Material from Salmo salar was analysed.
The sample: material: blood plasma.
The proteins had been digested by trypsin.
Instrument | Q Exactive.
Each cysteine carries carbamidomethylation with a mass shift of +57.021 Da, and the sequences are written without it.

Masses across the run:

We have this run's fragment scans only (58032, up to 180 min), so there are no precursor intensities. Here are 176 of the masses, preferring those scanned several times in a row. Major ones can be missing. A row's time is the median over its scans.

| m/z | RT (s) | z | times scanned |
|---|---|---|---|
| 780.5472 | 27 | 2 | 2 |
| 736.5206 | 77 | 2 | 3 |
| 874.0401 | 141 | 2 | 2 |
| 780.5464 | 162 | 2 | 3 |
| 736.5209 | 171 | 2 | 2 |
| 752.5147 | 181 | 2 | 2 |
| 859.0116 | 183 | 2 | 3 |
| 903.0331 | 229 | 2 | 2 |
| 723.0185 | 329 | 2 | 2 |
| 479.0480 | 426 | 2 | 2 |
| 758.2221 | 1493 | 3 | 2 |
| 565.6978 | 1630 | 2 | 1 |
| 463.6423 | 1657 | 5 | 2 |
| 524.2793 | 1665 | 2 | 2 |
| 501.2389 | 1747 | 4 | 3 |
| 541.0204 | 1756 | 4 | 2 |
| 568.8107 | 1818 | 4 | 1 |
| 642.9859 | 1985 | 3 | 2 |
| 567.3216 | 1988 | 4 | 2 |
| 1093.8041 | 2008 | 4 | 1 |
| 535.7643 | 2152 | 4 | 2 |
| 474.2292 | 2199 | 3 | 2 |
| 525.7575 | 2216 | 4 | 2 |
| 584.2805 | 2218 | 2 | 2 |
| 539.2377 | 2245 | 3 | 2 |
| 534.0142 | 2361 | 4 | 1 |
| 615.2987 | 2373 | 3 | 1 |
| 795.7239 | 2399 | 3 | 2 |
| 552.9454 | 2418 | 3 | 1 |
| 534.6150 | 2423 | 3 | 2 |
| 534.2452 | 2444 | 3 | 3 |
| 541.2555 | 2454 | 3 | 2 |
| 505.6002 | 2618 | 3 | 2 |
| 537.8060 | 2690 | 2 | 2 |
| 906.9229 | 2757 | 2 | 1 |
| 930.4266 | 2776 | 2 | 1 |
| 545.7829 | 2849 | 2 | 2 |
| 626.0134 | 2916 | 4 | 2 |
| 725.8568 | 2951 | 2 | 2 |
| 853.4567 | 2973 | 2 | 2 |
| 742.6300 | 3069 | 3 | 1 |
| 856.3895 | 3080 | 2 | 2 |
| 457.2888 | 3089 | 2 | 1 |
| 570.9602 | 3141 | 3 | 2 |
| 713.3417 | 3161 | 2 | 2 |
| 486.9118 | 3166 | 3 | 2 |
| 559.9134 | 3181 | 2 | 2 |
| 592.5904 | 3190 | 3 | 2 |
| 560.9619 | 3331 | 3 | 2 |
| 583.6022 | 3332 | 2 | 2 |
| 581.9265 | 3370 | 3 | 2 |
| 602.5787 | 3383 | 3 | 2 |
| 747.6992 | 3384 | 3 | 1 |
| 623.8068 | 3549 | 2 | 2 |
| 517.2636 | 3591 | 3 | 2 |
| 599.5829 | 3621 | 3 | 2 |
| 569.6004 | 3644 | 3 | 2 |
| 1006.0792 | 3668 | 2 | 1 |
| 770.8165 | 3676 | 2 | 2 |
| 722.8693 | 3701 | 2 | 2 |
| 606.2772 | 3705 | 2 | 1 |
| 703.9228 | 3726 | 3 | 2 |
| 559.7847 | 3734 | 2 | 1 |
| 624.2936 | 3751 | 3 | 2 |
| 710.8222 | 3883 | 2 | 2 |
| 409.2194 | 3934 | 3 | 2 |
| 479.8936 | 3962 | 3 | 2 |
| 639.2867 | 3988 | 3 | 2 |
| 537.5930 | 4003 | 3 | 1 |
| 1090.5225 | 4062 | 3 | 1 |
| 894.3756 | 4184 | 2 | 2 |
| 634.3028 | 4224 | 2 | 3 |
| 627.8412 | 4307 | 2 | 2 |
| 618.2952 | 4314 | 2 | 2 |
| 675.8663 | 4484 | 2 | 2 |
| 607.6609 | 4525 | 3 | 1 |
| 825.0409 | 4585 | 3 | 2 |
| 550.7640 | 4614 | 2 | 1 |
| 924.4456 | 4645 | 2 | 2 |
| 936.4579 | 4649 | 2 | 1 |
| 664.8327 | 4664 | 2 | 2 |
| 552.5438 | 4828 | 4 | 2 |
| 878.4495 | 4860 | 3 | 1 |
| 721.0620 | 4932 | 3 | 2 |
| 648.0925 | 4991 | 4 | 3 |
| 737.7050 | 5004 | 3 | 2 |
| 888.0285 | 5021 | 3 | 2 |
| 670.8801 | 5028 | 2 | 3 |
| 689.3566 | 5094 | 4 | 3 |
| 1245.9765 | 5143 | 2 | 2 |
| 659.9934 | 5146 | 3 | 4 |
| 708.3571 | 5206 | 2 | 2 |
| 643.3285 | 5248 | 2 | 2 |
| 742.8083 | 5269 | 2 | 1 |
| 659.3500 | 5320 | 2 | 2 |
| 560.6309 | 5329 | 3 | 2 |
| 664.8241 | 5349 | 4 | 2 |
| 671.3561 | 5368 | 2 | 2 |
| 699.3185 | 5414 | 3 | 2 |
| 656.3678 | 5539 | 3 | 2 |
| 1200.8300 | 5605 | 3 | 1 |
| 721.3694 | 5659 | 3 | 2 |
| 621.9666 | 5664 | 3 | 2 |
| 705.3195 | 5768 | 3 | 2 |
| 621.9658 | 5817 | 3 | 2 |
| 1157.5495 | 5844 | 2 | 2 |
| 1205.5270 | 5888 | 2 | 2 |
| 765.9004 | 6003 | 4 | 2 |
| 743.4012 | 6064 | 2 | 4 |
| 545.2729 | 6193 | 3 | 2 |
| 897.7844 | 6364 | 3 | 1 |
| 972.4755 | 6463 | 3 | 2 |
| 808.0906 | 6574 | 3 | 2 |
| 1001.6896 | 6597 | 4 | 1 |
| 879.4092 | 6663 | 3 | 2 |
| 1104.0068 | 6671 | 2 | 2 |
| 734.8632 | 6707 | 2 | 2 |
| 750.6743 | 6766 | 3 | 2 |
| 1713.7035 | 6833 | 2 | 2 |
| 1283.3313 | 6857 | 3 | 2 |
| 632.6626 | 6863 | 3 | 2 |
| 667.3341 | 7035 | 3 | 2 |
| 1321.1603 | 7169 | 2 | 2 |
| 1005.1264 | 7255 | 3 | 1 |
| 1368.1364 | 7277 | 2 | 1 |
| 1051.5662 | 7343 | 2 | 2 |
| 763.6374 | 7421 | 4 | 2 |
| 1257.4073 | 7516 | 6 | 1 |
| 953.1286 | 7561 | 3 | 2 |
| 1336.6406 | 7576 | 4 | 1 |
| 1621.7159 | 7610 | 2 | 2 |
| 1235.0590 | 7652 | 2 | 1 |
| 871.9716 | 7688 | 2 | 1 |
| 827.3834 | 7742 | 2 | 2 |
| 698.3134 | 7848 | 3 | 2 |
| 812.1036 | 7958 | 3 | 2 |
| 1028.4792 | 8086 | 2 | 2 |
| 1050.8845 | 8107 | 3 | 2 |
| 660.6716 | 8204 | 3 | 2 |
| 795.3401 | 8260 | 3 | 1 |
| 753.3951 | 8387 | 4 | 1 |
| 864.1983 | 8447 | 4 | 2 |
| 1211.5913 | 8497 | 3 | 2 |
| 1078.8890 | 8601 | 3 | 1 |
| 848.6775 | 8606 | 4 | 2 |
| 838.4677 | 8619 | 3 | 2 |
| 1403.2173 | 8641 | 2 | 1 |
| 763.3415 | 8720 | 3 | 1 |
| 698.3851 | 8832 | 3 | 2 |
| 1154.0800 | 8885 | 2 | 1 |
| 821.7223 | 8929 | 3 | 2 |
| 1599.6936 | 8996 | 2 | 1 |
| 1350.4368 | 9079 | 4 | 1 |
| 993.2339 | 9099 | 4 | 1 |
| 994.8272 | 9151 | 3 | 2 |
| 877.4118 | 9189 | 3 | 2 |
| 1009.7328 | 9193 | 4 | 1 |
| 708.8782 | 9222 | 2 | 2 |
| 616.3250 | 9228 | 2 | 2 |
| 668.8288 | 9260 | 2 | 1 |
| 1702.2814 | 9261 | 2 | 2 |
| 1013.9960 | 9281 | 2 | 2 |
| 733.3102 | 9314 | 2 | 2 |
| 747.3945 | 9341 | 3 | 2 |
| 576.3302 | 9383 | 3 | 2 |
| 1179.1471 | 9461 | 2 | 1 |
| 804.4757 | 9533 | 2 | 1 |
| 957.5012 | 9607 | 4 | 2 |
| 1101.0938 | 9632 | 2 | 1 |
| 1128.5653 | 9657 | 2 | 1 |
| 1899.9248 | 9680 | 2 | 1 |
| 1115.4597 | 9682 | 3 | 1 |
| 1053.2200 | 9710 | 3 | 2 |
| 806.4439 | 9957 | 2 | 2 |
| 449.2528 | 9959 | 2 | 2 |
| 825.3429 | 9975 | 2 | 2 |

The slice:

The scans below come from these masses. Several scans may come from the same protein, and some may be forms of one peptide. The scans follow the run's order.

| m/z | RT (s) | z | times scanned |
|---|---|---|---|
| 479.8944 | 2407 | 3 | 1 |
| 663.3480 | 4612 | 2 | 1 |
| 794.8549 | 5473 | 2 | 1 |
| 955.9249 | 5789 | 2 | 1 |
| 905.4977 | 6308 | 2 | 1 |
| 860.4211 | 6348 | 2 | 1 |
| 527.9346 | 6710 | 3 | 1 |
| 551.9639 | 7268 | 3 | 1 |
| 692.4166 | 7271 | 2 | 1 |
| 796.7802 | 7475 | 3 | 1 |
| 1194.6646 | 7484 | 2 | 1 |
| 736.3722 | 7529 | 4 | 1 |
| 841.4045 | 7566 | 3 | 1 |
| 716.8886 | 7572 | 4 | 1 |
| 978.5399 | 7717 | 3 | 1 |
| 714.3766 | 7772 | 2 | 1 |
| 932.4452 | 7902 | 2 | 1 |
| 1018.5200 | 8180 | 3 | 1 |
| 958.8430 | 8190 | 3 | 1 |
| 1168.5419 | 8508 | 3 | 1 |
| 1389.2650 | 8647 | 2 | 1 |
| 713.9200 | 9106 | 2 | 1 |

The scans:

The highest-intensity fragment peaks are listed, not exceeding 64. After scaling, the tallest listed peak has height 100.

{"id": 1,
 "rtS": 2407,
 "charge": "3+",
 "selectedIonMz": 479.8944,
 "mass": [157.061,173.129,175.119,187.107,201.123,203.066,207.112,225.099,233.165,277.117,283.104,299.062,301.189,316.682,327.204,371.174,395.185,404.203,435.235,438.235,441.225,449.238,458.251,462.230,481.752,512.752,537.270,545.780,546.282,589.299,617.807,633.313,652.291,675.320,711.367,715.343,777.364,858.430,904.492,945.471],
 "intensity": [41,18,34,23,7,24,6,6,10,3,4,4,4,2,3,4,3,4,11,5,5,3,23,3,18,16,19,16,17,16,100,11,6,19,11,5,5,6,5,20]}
Sequence: SDGSQSFNRPWR with an M+1 precursor, almost certain
Matched peaks: 175.119 y1 | 203.066 b2 | 438.235 y6²⁺ | 441.225 y3-NH3 | 458.251 y3 | 481.752 y7²⁺ | 537.270 y8-NH3²⁺ | 545.780 y8²⁺ | 546.282 y8²⁺ iso1 | 589.299 y9²⁺ | 617.807 y10²⁺ | 675.320 y11²⁺ | 711.367 y5-NH3 | 858.430 y6-NH3 | 945.471 y7-NH3

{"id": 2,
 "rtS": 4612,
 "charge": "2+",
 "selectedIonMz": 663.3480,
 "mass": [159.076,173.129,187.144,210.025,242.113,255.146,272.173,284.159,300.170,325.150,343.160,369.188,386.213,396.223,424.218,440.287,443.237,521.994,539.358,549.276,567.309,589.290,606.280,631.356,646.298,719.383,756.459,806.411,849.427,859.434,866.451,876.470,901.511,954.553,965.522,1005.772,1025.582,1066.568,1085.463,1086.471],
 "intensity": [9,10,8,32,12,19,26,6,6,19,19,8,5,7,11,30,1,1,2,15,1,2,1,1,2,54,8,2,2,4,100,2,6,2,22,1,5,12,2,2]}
Sequence: TGTTVFGLYNPR, almost certain
Matched peaks: 159.076 b2 | 242.113 b3-H2O | 255.146 y2-NH3 | 272.173 y2 | 343.160 b4-H2O | 369.188 y3-NH3 | 386.213 y3 | 549.276 y4 | 589.290 b6-H2O | 719.383 y6 | 849.427 y7-NH3 | 866.451 y7 | 965.522 y8 | 1066.568 y9

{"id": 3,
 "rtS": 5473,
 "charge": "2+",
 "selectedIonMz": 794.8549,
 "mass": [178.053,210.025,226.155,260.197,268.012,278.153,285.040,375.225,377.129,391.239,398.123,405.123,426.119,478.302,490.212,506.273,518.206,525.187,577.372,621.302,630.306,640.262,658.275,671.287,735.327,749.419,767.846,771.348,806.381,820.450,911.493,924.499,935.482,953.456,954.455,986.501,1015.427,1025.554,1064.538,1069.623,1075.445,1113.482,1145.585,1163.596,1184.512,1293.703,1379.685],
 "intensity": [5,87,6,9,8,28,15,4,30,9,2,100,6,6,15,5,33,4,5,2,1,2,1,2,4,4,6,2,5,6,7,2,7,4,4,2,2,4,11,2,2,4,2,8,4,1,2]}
Sequence: none found

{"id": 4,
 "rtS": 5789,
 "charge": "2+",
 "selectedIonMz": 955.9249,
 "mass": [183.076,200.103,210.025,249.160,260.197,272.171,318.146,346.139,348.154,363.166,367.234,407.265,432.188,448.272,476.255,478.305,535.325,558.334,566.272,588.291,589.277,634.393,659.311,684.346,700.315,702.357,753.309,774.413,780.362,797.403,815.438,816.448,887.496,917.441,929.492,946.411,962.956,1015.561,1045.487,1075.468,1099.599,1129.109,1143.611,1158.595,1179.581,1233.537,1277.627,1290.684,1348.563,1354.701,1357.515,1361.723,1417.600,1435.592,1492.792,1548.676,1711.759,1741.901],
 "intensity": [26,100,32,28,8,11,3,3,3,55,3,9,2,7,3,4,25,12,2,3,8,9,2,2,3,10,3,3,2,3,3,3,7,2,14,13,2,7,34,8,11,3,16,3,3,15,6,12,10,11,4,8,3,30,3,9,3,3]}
Sequence: unknown

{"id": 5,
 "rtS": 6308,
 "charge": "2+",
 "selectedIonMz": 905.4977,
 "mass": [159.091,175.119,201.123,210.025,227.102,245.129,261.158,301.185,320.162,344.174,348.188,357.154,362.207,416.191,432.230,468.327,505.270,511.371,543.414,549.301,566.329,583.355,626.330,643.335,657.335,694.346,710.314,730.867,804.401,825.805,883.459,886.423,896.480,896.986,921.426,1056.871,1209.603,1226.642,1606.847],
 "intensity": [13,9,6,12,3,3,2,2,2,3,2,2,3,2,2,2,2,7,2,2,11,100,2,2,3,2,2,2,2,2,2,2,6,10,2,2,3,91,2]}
Sequence: RVVLDPNGIGAWVAWR with an M+1 precursor, highly likely
Matched peaks: 159.091 immonium W | 175.119 y1 | 344.174 y2-NH3 | 432.230 y3 | 468.327 b4 | 566.329 b5-NH3 | 583.355 b5 | 896.480 prec-NH3²⁺ | 896.986 prec-NH3²⁺ iso1 | 1226.642 y11

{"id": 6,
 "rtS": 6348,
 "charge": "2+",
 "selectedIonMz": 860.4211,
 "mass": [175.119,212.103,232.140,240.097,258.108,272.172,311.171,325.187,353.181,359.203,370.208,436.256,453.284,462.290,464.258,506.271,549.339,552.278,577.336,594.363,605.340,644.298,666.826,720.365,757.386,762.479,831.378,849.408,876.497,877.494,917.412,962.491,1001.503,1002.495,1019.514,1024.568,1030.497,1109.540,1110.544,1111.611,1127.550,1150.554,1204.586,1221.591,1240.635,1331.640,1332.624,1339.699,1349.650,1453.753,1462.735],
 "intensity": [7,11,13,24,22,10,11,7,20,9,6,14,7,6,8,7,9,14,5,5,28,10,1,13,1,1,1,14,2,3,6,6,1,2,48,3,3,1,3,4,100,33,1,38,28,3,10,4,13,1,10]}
Sequence: EQLQAMGLEDVFSPR, almost certain
Matched peaks: 175.119 y1 | 240.097 b2-H2O | 258.108 b2 | 272.172 y2 | 353.181 b3-H2O | 359.203 y3 | 370.208 internal QLQ | 506.271 y4 | 552.278 b5-H2O | 605.340 y5 | 720.365 y6 | 849.408 y7 | 962.491 y8 | 1001.503 y9-H2O | 1002.495 y9-NH3 | 1019.514 y9 | 1150.554 y10 | 1221.591 y11 | 1331.640 y12-H2O | 1332.624 y12-NH3 | 1349.650 y12 | 1462.735 y13
Probably mixed in: LGPNVLPICLPEADGR, charge 2, m/z 860.96; its peaks: 232.140 y2 | 594.363 b6 | 644.298 y6 | 757.386 y7 | 917.412 y8 | 1030.497 y9 | 1127.550 y10 | 1240.635 y11 | 1339.699 y12 | 1453.753 y13

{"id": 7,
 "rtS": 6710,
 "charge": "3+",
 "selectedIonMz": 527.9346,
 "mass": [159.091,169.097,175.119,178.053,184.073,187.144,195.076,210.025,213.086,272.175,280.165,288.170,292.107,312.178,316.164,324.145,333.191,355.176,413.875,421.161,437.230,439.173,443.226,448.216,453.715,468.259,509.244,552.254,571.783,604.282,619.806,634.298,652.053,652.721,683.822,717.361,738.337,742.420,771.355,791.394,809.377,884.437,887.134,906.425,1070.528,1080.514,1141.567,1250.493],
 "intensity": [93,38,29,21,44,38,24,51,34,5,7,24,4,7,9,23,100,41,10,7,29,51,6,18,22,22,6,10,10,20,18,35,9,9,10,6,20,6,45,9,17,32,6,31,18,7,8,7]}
Sequence: ETLPAWLHWDWK, almost certain
Matched peaks: 159.091 immonium W | 213.086 b2-H2O | 316.164 y2-NH3 | 333.191 y2 | 355.176 internal PAW | 437.230 internal WLH | 439.173 internal HWD | 448.216 y3 | 468.259 internal LPAW | 552.254 internal LHWD | 619.806 y9²⁺ | 634.298 y4 | 771.355 y5 | 791.394 prec²⁺ | 884.437 y6 | 1070.528 y7 | 1141.567 y8

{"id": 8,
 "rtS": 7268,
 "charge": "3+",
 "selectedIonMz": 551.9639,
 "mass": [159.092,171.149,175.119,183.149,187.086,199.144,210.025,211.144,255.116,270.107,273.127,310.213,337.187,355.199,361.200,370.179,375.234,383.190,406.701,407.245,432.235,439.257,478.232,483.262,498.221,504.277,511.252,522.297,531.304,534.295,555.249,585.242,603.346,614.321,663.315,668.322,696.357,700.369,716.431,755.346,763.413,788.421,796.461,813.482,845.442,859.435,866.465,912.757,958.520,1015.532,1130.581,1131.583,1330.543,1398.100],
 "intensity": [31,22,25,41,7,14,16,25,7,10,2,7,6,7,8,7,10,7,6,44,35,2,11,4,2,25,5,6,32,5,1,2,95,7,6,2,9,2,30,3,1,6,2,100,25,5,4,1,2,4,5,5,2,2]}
Sequence: VVLDPN[+0.9840]GIGAWVAWR, almost certain
Matched peaks: 159.092 immonium W | 171.149 a2 | 175.119 y1 | 199.144 b2 | 270.107 internal PN[+0.9840]G | 361.200 y2 | 383.190 internal PN[+0.9840]GI | 432.235 y3 | 511.252 internal PN[+0.9840]GIGA | 531.304 y4 | 614.321 y11²⁺ | 663.315 y12-NH3²⁺ | 696.357 b7 | 788.421 y6 | 845.442 y7 | 866.465 b9 | 958.520 y8 | 1130.581 y10 | 1131.583 y10 iso1

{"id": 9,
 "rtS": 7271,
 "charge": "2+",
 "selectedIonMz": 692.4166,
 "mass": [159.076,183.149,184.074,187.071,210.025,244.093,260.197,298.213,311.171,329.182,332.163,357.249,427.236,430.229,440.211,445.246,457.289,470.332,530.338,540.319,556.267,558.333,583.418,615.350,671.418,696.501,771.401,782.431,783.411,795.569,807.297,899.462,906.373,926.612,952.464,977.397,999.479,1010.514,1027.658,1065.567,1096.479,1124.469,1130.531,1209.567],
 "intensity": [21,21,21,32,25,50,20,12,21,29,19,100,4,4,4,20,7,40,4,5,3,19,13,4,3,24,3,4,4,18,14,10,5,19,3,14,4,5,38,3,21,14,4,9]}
Sequence: GEGITMVLILPLK, almost certain
Matched peaks: 159.076 a2 | 187.071 b2 | 244.093 b3 | 260.197 y2 | 332.163 internal TMV | 357.249 y3 | 440.211 b5-H2O | 445.246 internal ITMV | 470.332 y4 | 583.418 y5 | 696.501 y6 | 783.411 b8-H2O | 795.569 y7 | 926.612 y8 | 1027.658 y9

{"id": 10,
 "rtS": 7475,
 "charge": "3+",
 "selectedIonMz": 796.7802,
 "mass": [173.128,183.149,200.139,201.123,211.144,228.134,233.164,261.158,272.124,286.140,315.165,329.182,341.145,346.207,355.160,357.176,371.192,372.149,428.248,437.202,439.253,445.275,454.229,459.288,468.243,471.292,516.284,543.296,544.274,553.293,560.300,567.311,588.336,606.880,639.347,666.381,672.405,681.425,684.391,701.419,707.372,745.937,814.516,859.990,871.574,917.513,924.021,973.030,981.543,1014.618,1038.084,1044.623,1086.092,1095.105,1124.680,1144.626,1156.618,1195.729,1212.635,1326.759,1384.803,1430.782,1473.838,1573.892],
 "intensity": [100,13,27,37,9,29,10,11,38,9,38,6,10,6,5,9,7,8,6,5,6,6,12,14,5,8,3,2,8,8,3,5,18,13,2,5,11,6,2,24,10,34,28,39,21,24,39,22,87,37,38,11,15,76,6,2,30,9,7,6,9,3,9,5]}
Sequence: SINLNQEVFMANRPFLLLIR, highly likely
Matched peaks: 173.128 a2 | 201.123 b2 | 315.165 b3 | 357.176 internal QEV | 372.149 internal NQE | 428.248 b4 | 471.292 internal PFLL | 606.880 y10²⁺ | 672.405 y11²⁺ | 745.937 y12²⁺ | 859.990 y14²⁺ | 871.574 y7 | 924.021 y15²⁺ | 1086.092 y18-NH3²⁺ | 1124.680 y9-NH3 | 1195.729 y10-NH3 | 1326.759 y11-NH3 | 1473.838 y12-NH3

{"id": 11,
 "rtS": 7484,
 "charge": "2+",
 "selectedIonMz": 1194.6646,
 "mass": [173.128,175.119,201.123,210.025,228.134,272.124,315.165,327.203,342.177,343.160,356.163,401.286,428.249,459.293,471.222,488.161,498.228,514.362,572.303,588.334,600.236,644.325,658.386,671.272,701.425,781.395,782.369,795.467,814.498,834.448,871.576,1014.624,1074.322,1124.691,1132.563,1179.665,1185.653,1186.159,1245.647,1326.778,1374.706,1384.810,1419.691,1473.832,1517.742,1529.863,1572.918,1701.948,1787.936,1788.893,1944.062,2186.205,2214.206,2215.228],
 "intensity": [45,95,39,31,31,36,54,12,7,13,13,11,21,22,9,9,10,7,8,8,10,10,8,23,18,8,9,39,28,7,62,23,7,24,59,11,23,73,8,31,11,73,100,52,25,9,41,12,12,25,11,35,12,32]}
The same neutral mass as scan 10, at another charge and at about the same time. The peaks in common include that scan's b2, b3, b4 and y7.
Sequence: SINLNQEVFMANRPFLLLIR, highly likely
Matched peaks: 173.128 a2 | 175.119 y1 | 201.123 b2 | 228.134 internal IN | 315.165 b3 | 342.177 internal NLN | 401.286 y3 | 428.249 b4 | 514.362 y4 | 782.369 b7-NH3 | 795.467 y13²⁺ | 871.576 y7 | 1124.691 y9-NH3 | 1185.653 prec-H2O²⁺ | 1186.159 prec-NH3²⁺ | 1326.778 y11-NH3 | 1473.832 y12-NH3 | 1517.742 b13 | 1572.918 y13-NH3 | 1701.948 y14-NH3 | 1944.062 y16-NH3 | 2186.205 a19 | 2214.206 b19 | 2215.228 b19 iso1

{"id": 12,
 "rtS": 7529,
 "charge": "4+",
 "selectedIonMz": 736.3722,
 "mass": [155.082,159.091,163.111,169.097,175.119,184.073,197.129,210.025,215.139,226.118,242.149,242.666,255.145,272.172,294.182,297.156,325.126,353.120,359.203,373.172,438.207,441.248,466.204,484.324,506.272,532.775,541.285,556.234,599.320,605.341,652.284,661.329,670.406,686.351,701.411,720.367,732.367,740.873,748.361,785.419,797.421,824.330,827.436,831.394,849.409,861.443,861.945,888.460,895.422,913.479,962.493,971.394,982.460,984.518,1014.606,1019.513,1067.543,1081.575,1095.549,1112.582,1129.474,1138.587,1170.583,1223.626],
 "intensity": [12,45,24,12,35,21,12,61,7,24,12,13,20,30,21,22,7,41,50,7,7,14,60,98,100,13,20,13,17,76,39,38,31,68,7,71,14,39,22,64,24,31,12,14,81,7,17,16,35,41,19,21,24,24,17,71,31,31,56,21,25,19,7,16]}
Relative to scan 6, the neutral mass is about 1222.63 Da heavier. Recurring here: that scan's y2, y3, y4, y5, y6, y7, y8 and y9.
Sequence: FRIEDSFSLKEQLQAMGLEDVFSPR, almost certain
Matched peaks: 175.119 y1 | 242.149 internal QL | 255.145 y2-NH3 | 272.172 y2 | 359.203 y3 | 441.248 internal QLQA | 506.272 y4 | 605.341 y5 | 661.329 b5 | 720.367 y6 | 740.873 b12²⁺ | 748.361 b6 | 797.421 b13²⁺ | 831.394 y7-H2O | 849.409 y7 | 861.443 b14²⁺ | 895.422 b7 | 962.493 y8 | 982.460 b8 | 1019.513 y9 | 1067.543 a9 | 1095.549 b9

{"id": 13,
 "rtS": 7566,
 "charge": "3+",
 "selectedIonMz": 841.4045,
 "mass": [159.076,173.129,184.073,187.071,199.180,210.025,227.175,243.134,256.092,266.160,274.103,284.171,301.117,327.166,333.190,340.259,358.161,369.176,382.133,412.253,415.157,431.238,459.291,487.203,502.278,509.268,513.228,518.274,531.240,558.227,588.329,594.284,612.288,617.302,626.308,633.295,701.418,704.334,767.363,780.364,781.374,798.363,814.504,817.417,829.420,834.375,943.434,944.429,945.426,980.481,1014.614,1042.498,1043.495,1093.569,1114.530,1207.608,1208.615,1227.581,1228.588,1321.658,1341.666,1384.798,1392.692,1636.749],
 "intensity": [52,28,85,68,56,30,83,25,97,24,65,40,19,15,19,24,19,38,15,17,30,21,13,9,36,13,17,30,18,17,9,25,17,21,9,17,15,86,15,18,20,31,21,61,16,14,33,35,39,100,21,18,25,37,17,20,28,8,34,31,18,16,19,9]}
Sequence: DASLSGILEDEANNLYISDAFHK, almost certain
Matched peaks: 159.076 a2 | 187.071 b2 | 199.180 internal IL-CO | 227.175 internal IL | 243.134 internal LE | 256.092 b3-H2O | 266.160 y2-H2O | 274.103 b3 | 284.171 y2 | 358.161 internal LED | 369.176 b4-H2O | 431.238 y3 | 487.203 internal LEDE | 502.278 y4 | 513.228 b6-H2O | 531.240 b6 | 617.302 y5 | 626.308 b7-H2O | 704.334 y6 | 817.417 y7 | 980.481 y8 | 1093.569 y9 | 1207.608 y10 | 1208.615 y10 iso1 | 1321.658 y11 | 1392.692 y12 | 1636.749 y14

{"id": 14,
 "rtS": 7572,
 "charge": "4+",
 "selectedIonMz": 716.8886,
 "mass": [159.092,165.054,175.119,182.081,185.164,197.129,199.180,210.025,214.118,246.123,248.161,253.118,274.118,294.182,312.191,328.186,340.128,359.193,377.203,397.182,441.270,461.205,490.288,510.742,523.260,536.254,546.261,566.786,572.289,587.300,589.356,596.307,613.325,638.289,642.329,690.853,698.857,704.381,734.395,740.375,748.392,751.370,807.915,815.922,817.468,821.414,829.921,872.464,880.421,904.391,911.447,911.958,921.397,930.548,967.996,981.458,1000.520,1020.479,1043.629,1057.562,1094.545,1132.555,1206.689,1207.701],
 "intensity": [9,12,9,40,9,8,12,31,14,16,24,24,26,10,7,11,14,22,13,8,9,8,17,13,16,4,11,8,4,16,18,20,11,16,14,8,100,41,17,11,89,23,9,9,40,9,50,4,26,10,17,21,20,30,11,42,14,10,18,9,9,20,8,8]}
Sequence: ISNVHLHAQGPAGNVYYLLLDVLETK, almost certain
Matched peaks: 214.118 internal NV | 248.161 y2 | 328.186 internal LDV | 359.193 y3-H2O | 377.203 y3 | 441.270 internal LLDV | 490.288 y4 | 589.356 y5 | 613.325 b12²⁺ | 698.857 b14²⁺ | 704.381 y6 | 734.395 y20³⁺ | 748.392 b15²⁺ | 817.468 y7 | 821.414 b16-NH3²⁺ | 829.921 b16²⁺ | 872.464 b8 | 911.447 b17²⁺ | 930.548 y8 | 967.996 b18²⁺ | 1000.520 b9 | 1043.629 y9 | 1057.562 b10 | 1206.689 y10 | 1207.701 y10 iso1

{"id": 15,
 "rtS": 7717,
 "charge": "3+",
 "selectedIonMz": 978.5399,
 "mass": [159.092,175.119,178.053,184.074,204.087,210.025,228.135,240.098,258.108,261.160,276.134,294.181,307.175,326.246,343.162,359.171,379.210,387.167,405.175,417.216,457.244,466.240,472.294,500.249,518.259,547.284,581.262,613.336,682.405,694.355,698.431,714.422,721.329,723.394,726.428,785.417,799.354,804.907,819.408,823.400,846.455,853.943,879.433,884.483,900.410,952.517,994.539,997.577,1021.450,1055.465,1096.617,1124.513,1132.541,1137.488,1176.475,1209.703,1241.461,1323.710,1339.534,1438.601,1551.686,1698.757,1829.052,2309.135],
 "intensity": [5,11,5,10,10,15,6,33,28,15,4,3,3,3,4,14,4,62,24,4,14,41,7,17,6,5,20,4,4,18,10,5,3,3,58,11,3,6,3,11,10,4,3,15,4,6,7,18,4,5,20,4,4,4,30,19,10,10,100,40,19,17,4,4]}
Sequence: RIQNTLPEGSLNSNTVLVLVNTIYFK, highly likely
Matched peaks: 294.181 y2 | 307.175 b5²⁺ | 457.244 y3 | 613.336 b5 | 698.431 a6 | 726.428 b6 | 785.417 y6 | 804.907 b15-NH3²⁺ | 853.943 b16-H2O²⁺ | 884.483 y7 | 952.517 b8 | 997.577 y8 | 1209.703 y10 | 1323.710 b12

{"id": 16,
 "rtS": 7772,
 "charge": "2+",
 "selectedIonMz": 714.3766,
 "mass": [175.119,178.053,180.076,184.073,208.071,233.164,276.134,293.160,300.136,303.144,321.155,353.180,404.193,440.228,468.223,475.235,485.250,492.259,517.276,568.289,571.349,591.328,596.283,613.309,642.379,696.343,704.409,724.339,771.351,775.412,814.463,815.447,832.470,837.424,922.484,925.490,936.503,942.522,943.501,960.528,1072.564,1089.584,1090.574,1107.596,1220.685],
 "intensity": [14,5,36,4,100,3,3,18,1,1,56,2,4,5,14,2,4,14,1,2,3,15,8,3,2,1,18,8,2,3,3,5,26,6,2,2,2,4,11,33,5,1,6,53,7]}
Sequence: no reliable match

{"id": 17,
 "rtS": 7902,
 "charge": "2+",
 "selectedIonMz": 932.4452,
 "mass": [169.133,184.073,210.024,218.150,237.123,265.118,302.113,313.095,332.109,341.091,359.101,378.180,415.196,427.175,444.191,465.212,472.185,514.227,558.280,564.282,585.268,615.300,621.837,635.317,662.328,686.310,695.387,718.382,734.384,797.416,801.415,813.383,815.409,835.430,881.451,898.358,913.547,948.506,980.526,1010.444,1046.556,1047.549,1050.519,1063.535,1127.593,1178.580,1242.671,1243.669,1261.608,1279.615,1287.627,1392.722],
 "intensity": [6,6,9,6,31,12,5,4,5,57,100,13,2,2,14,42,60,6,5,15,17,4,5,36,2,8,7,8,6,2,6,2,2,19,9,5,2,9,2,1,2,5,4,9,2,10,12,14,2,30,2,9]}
Sequence: CSQ[-17.0265]LLTDDITVAVSCAK, more likely than not
Matched peaks: 218.150 y2 | 332.109 internal TDD | 341.091 b3-H2O | 359.101 b3 | 378.180 y3 | 444.191 a4 | 465.212 y4 | 472.185 b4 | 564.282 y5 | 585.268 b5 | 635.317 y6 | 686.310 b6 | 734.384 y7 | 835.430 y8 | 898.358 b8-H2O | 948.506 y9 | 1063.535 y10 | 1178.580 y11 | 1261.608 y12-H2O | 1279.615 y12

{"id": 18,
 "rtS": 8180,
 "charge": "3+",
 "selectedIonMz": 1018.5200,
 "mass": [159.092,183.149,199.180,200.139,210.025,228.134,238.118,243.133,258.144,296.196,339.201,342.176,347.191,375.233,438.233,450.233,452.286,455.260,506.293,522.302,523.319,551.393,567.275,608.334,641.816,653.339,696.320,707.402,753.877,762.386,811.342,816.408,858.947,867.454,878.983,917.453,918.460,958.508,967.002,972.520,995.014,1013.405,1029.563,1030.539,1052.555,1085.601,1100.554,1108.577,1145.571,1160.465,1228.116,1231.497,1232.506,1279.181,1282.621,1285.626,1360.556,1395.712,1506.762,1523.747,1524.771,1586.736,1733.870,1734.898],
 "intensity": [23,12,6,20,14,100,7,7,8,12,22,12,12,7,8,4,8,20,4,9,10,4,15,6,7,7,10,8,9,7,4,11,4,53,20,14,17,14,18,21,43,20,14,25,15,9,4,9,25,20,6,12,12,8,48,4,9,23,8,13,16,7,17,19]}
Sequence: no peptide assigned

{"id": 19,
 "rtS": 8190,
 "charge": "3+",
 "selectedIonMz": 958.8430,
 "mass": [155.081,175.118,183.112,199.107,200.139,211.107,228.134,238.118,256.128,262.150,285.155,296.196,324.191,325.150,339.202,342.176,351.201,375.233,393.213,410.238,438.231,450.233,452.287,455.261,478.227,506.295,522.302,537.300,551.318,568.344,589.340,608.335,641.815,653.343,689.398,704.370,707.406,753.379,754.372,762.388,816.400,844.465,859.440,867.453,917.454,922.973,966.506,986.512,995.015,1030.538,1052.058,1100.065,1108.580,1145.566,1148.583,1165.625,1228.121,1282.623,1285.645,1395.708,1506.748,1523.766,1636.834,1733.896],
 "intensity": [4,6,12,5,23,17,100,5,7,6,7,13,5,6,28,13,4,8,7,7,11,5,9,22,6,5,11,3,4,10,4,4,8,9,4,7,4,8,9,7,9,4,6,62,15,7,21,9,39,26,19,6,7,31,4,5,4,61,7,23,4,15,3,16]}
Sequence: LMPLNFKEKPELSRVTIN[+0.9840]DWISNK with an M+1 precursor, less likely / LMPLN[+0.9840]FKEKPELSRVTINDWISNK with an M+1 precursor, less likely
Matched peaks (best match): 455.261 b4 | 551.318 b9²⁺ | 762.388 y6 | 844.465 b7

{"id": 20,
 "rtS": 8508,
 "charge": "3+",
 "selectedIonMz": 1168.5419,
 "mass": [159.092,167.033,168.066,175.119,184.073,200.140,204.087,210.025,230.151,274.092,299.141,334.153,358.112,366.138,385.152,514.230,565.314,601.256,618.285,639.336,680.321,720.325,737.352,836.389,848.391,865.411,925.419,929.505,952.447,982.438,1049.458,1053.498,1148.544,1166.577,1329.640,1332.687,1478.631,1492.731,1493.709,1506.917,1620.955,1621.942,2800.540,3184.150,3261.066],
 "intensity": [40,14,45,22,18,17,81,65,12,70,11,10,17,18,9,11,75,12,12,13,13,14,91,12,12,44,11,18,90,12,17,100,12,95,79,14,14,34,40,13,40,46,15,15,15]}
Sequence: GFGDLQSASGEFWLGNDNLYYLTSQGDYNLR with an M+3 precursor, more likely than not / GFGDLQSASGEFWLGNDN[+0.9840]LYYLTSQGDYNLR with an M+2 precursor, less likely
Deamidation and a 13C precursor both add about 1 Da.
Matched peaks (best match): 159.092 immonium W | 175.119 y1 | 334.153 internal FW | 565.314 y4 | 601.256 b6-NH3 | 618.285 b6 | 720.325 y6-NH3 | 737.352 y6 | 848.391 y7-NH3 | 865.411 y7 | 952.447 y8 | 1049.458 b11 | 1053.498 y9 | 1166.577 y10 | 1329.640 y11 | 1478.631 b14-NH3 | 1492.731 y12

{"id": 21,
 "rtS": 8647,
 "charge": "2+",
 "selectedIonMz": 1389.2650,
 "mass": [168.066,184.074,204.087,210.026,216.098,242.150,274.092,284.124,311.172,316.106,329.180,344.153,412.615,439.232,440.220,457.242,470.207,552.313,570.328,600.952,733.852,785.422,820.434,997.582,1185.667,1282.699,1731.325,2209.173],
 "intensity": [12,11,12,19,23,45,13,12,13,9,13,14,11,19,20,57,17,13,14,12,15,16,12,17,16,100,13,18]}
Against scan 15, the neutral mass is about 156.08 Da lighter. The peaks in common include that scan's y6 and y8. Shifted by that mass: scan 15's b5 to 457.242 (b4 here).
Sequence: IQNTLPEGSLNSNTVLVLVNTIYFK, about even
Matched peaks: 242.150 b2 | 284.124 internal PEG | 311.172 internal NTL-H2O | 329.180 internal NTL | 439.232 b4-H2O | 440.220 b4-NH3 | 457.242 b4 | 552.313 b5-H2O | 570.328 b5 | 785.422 y6 | 997.582 y8

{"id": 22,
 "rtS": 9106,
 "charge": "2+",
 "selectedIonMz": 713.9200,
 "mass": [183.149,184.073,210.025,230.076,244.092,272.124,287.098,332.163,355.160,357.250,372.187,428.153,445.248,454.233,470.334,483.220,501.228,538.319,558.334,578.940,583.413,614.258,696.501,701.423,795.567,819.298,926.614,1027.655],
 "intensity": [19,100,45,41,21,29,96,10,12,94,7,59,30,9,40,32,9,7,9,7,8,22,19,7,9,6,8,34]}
Against scan 9, this peptide measures about 43.01 Da heavier. Recurring here: that scan's y3, y4, y5, y6, y7, y8 and y9. Shifted by that mass: that scan's b2 to 230.076, b3 to 287.098.
Sequence: [+43.0058]-GEGITMVLILPLK, highly likely
Matched peaks: 230.076 b2 | 287.098 b3 | 332.163 internal TMV | 357.250 y3 | 445.248 internal ITMV | 470.334 y4 | 483.220 b5-H2O | 501.228 b5 | 583.413 y5 | 614.258 b6-H2O | 696.501 y6 | 795.567 y7 | 926.614 y8 | 1027.655 y9

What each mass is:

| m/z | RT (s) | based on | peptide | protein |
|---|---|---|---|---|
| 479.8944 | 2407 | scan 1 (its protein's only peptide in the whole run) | SDGSQSFNRPWR with an M+1 precursor | fgl1 (rests on one peptide) |
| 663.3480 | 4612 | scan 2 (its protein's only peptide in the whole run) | TGTTVFGLYNPR | Thrombospondin-4-B (A0ABM3CPI8) (rests on one peptide) |
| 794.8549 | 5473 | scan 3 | unassigned | - |
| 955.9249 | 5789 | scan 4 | unassigned | - |
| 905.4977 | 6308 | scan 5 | RVVLDPNGIGAWVAWR with an M+1 precursor | LYSC2 |
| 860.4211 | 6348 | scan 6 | EQLQAMGLEDVFSPR | Antithrombin-III (A0A1S3T4H3) |
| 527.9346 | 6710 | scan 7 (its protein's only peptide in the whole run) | ETLPAWLHWDWK | dag1 (rests on one peptide) |
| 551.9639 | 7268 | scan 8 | VVLDPN[+0.9840]GIGAWVAWR | LYSC2 |
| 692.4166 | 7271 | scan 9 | GEGITMVLILPLK | Antithrombin-III (A0A1S3T4H3) |
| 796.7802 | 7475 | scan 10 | SINLNQEVFMANRPFLLLIR | Antithrombin-III (A0A1S3T4H3) |
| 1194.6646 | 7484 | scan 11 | SINLNQEVFMANRPFLLLIR | Antithrombin-III (A0A1S3T4H3) |
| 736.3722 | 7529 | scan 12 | FRIEDSFSLKEQLQAMGLEDVFSPR | Antithrombin-III (A0A1S3T4H3) |
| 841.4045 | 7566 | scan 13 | DASLSGILEDEANNLYISDAFHK | Antithrombin-III (A0A1S3T4H3) |
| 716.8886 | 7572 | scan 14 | ISNVHLHAQGPAGNVYYLLLDVLETK | si:ch211-262h13.5 |
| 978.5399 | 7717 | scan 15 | RIQNTLPEGSLNSNTVLVLVNTIYFK | Antithrombin-III (A0A1S3T4H3) |
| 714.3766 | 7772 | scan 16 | unassigned | - |
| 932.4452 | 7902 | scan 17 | CSQ[-17.0265]LLTDDITVAVSCAK (uncertain) | LYSC2, if the peptide is right |
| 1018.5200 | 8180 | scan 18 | unassigned | - |
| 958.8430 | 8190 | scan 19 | LMPLNFKEKPELSRVTIN[+0.9840]DWISNK with an M+1 precursor (only a guess) | Antithrombin-III (A0A1S3T4H3), if the peptide is right |
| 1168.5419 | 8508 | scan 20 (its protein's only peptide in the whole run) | GFGDLQSASGEFWLGNDNLYYLTSQGDYNLR with an M+3 precursor (uncertain) | fgl1 (rests on one peptide) |
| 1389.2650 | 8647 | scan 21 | IQNTLPEGSLNSNTVLVLVNTIYFK (uncertain) | Antithrombin-III (A0A1S3T4H3), if the peptide is right |
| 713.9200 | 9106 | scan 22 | [+43.0058]-GEGITMVLILPLK | Antithrombin-III (A0A1S3T4H3) |

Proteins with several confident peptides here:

- Scans 1 and 20: 2 peptides of Fibrinogen-like protein 1 (fgl1, A0A1S3SVF8). These scans cover residues 124-135 and 140-170 of its 309 residues.
- Scans 5 and 8: 2 peptides of lysozyme (LYSC2, B5XA65). These scans cover residues 112-127 of its 144 residues. Scan 17 may belong here too.
- Scans 6, 9, 10, 11, 12, 13, 15 and 22: 6 peptides of Antithrombin-III (LOC106613587, A0A1S3T4H3). These scans cover residues 216-241, 296-308, 343-390 and 414-433 of its 452 residues. Scans 19 and 21 may belong here too.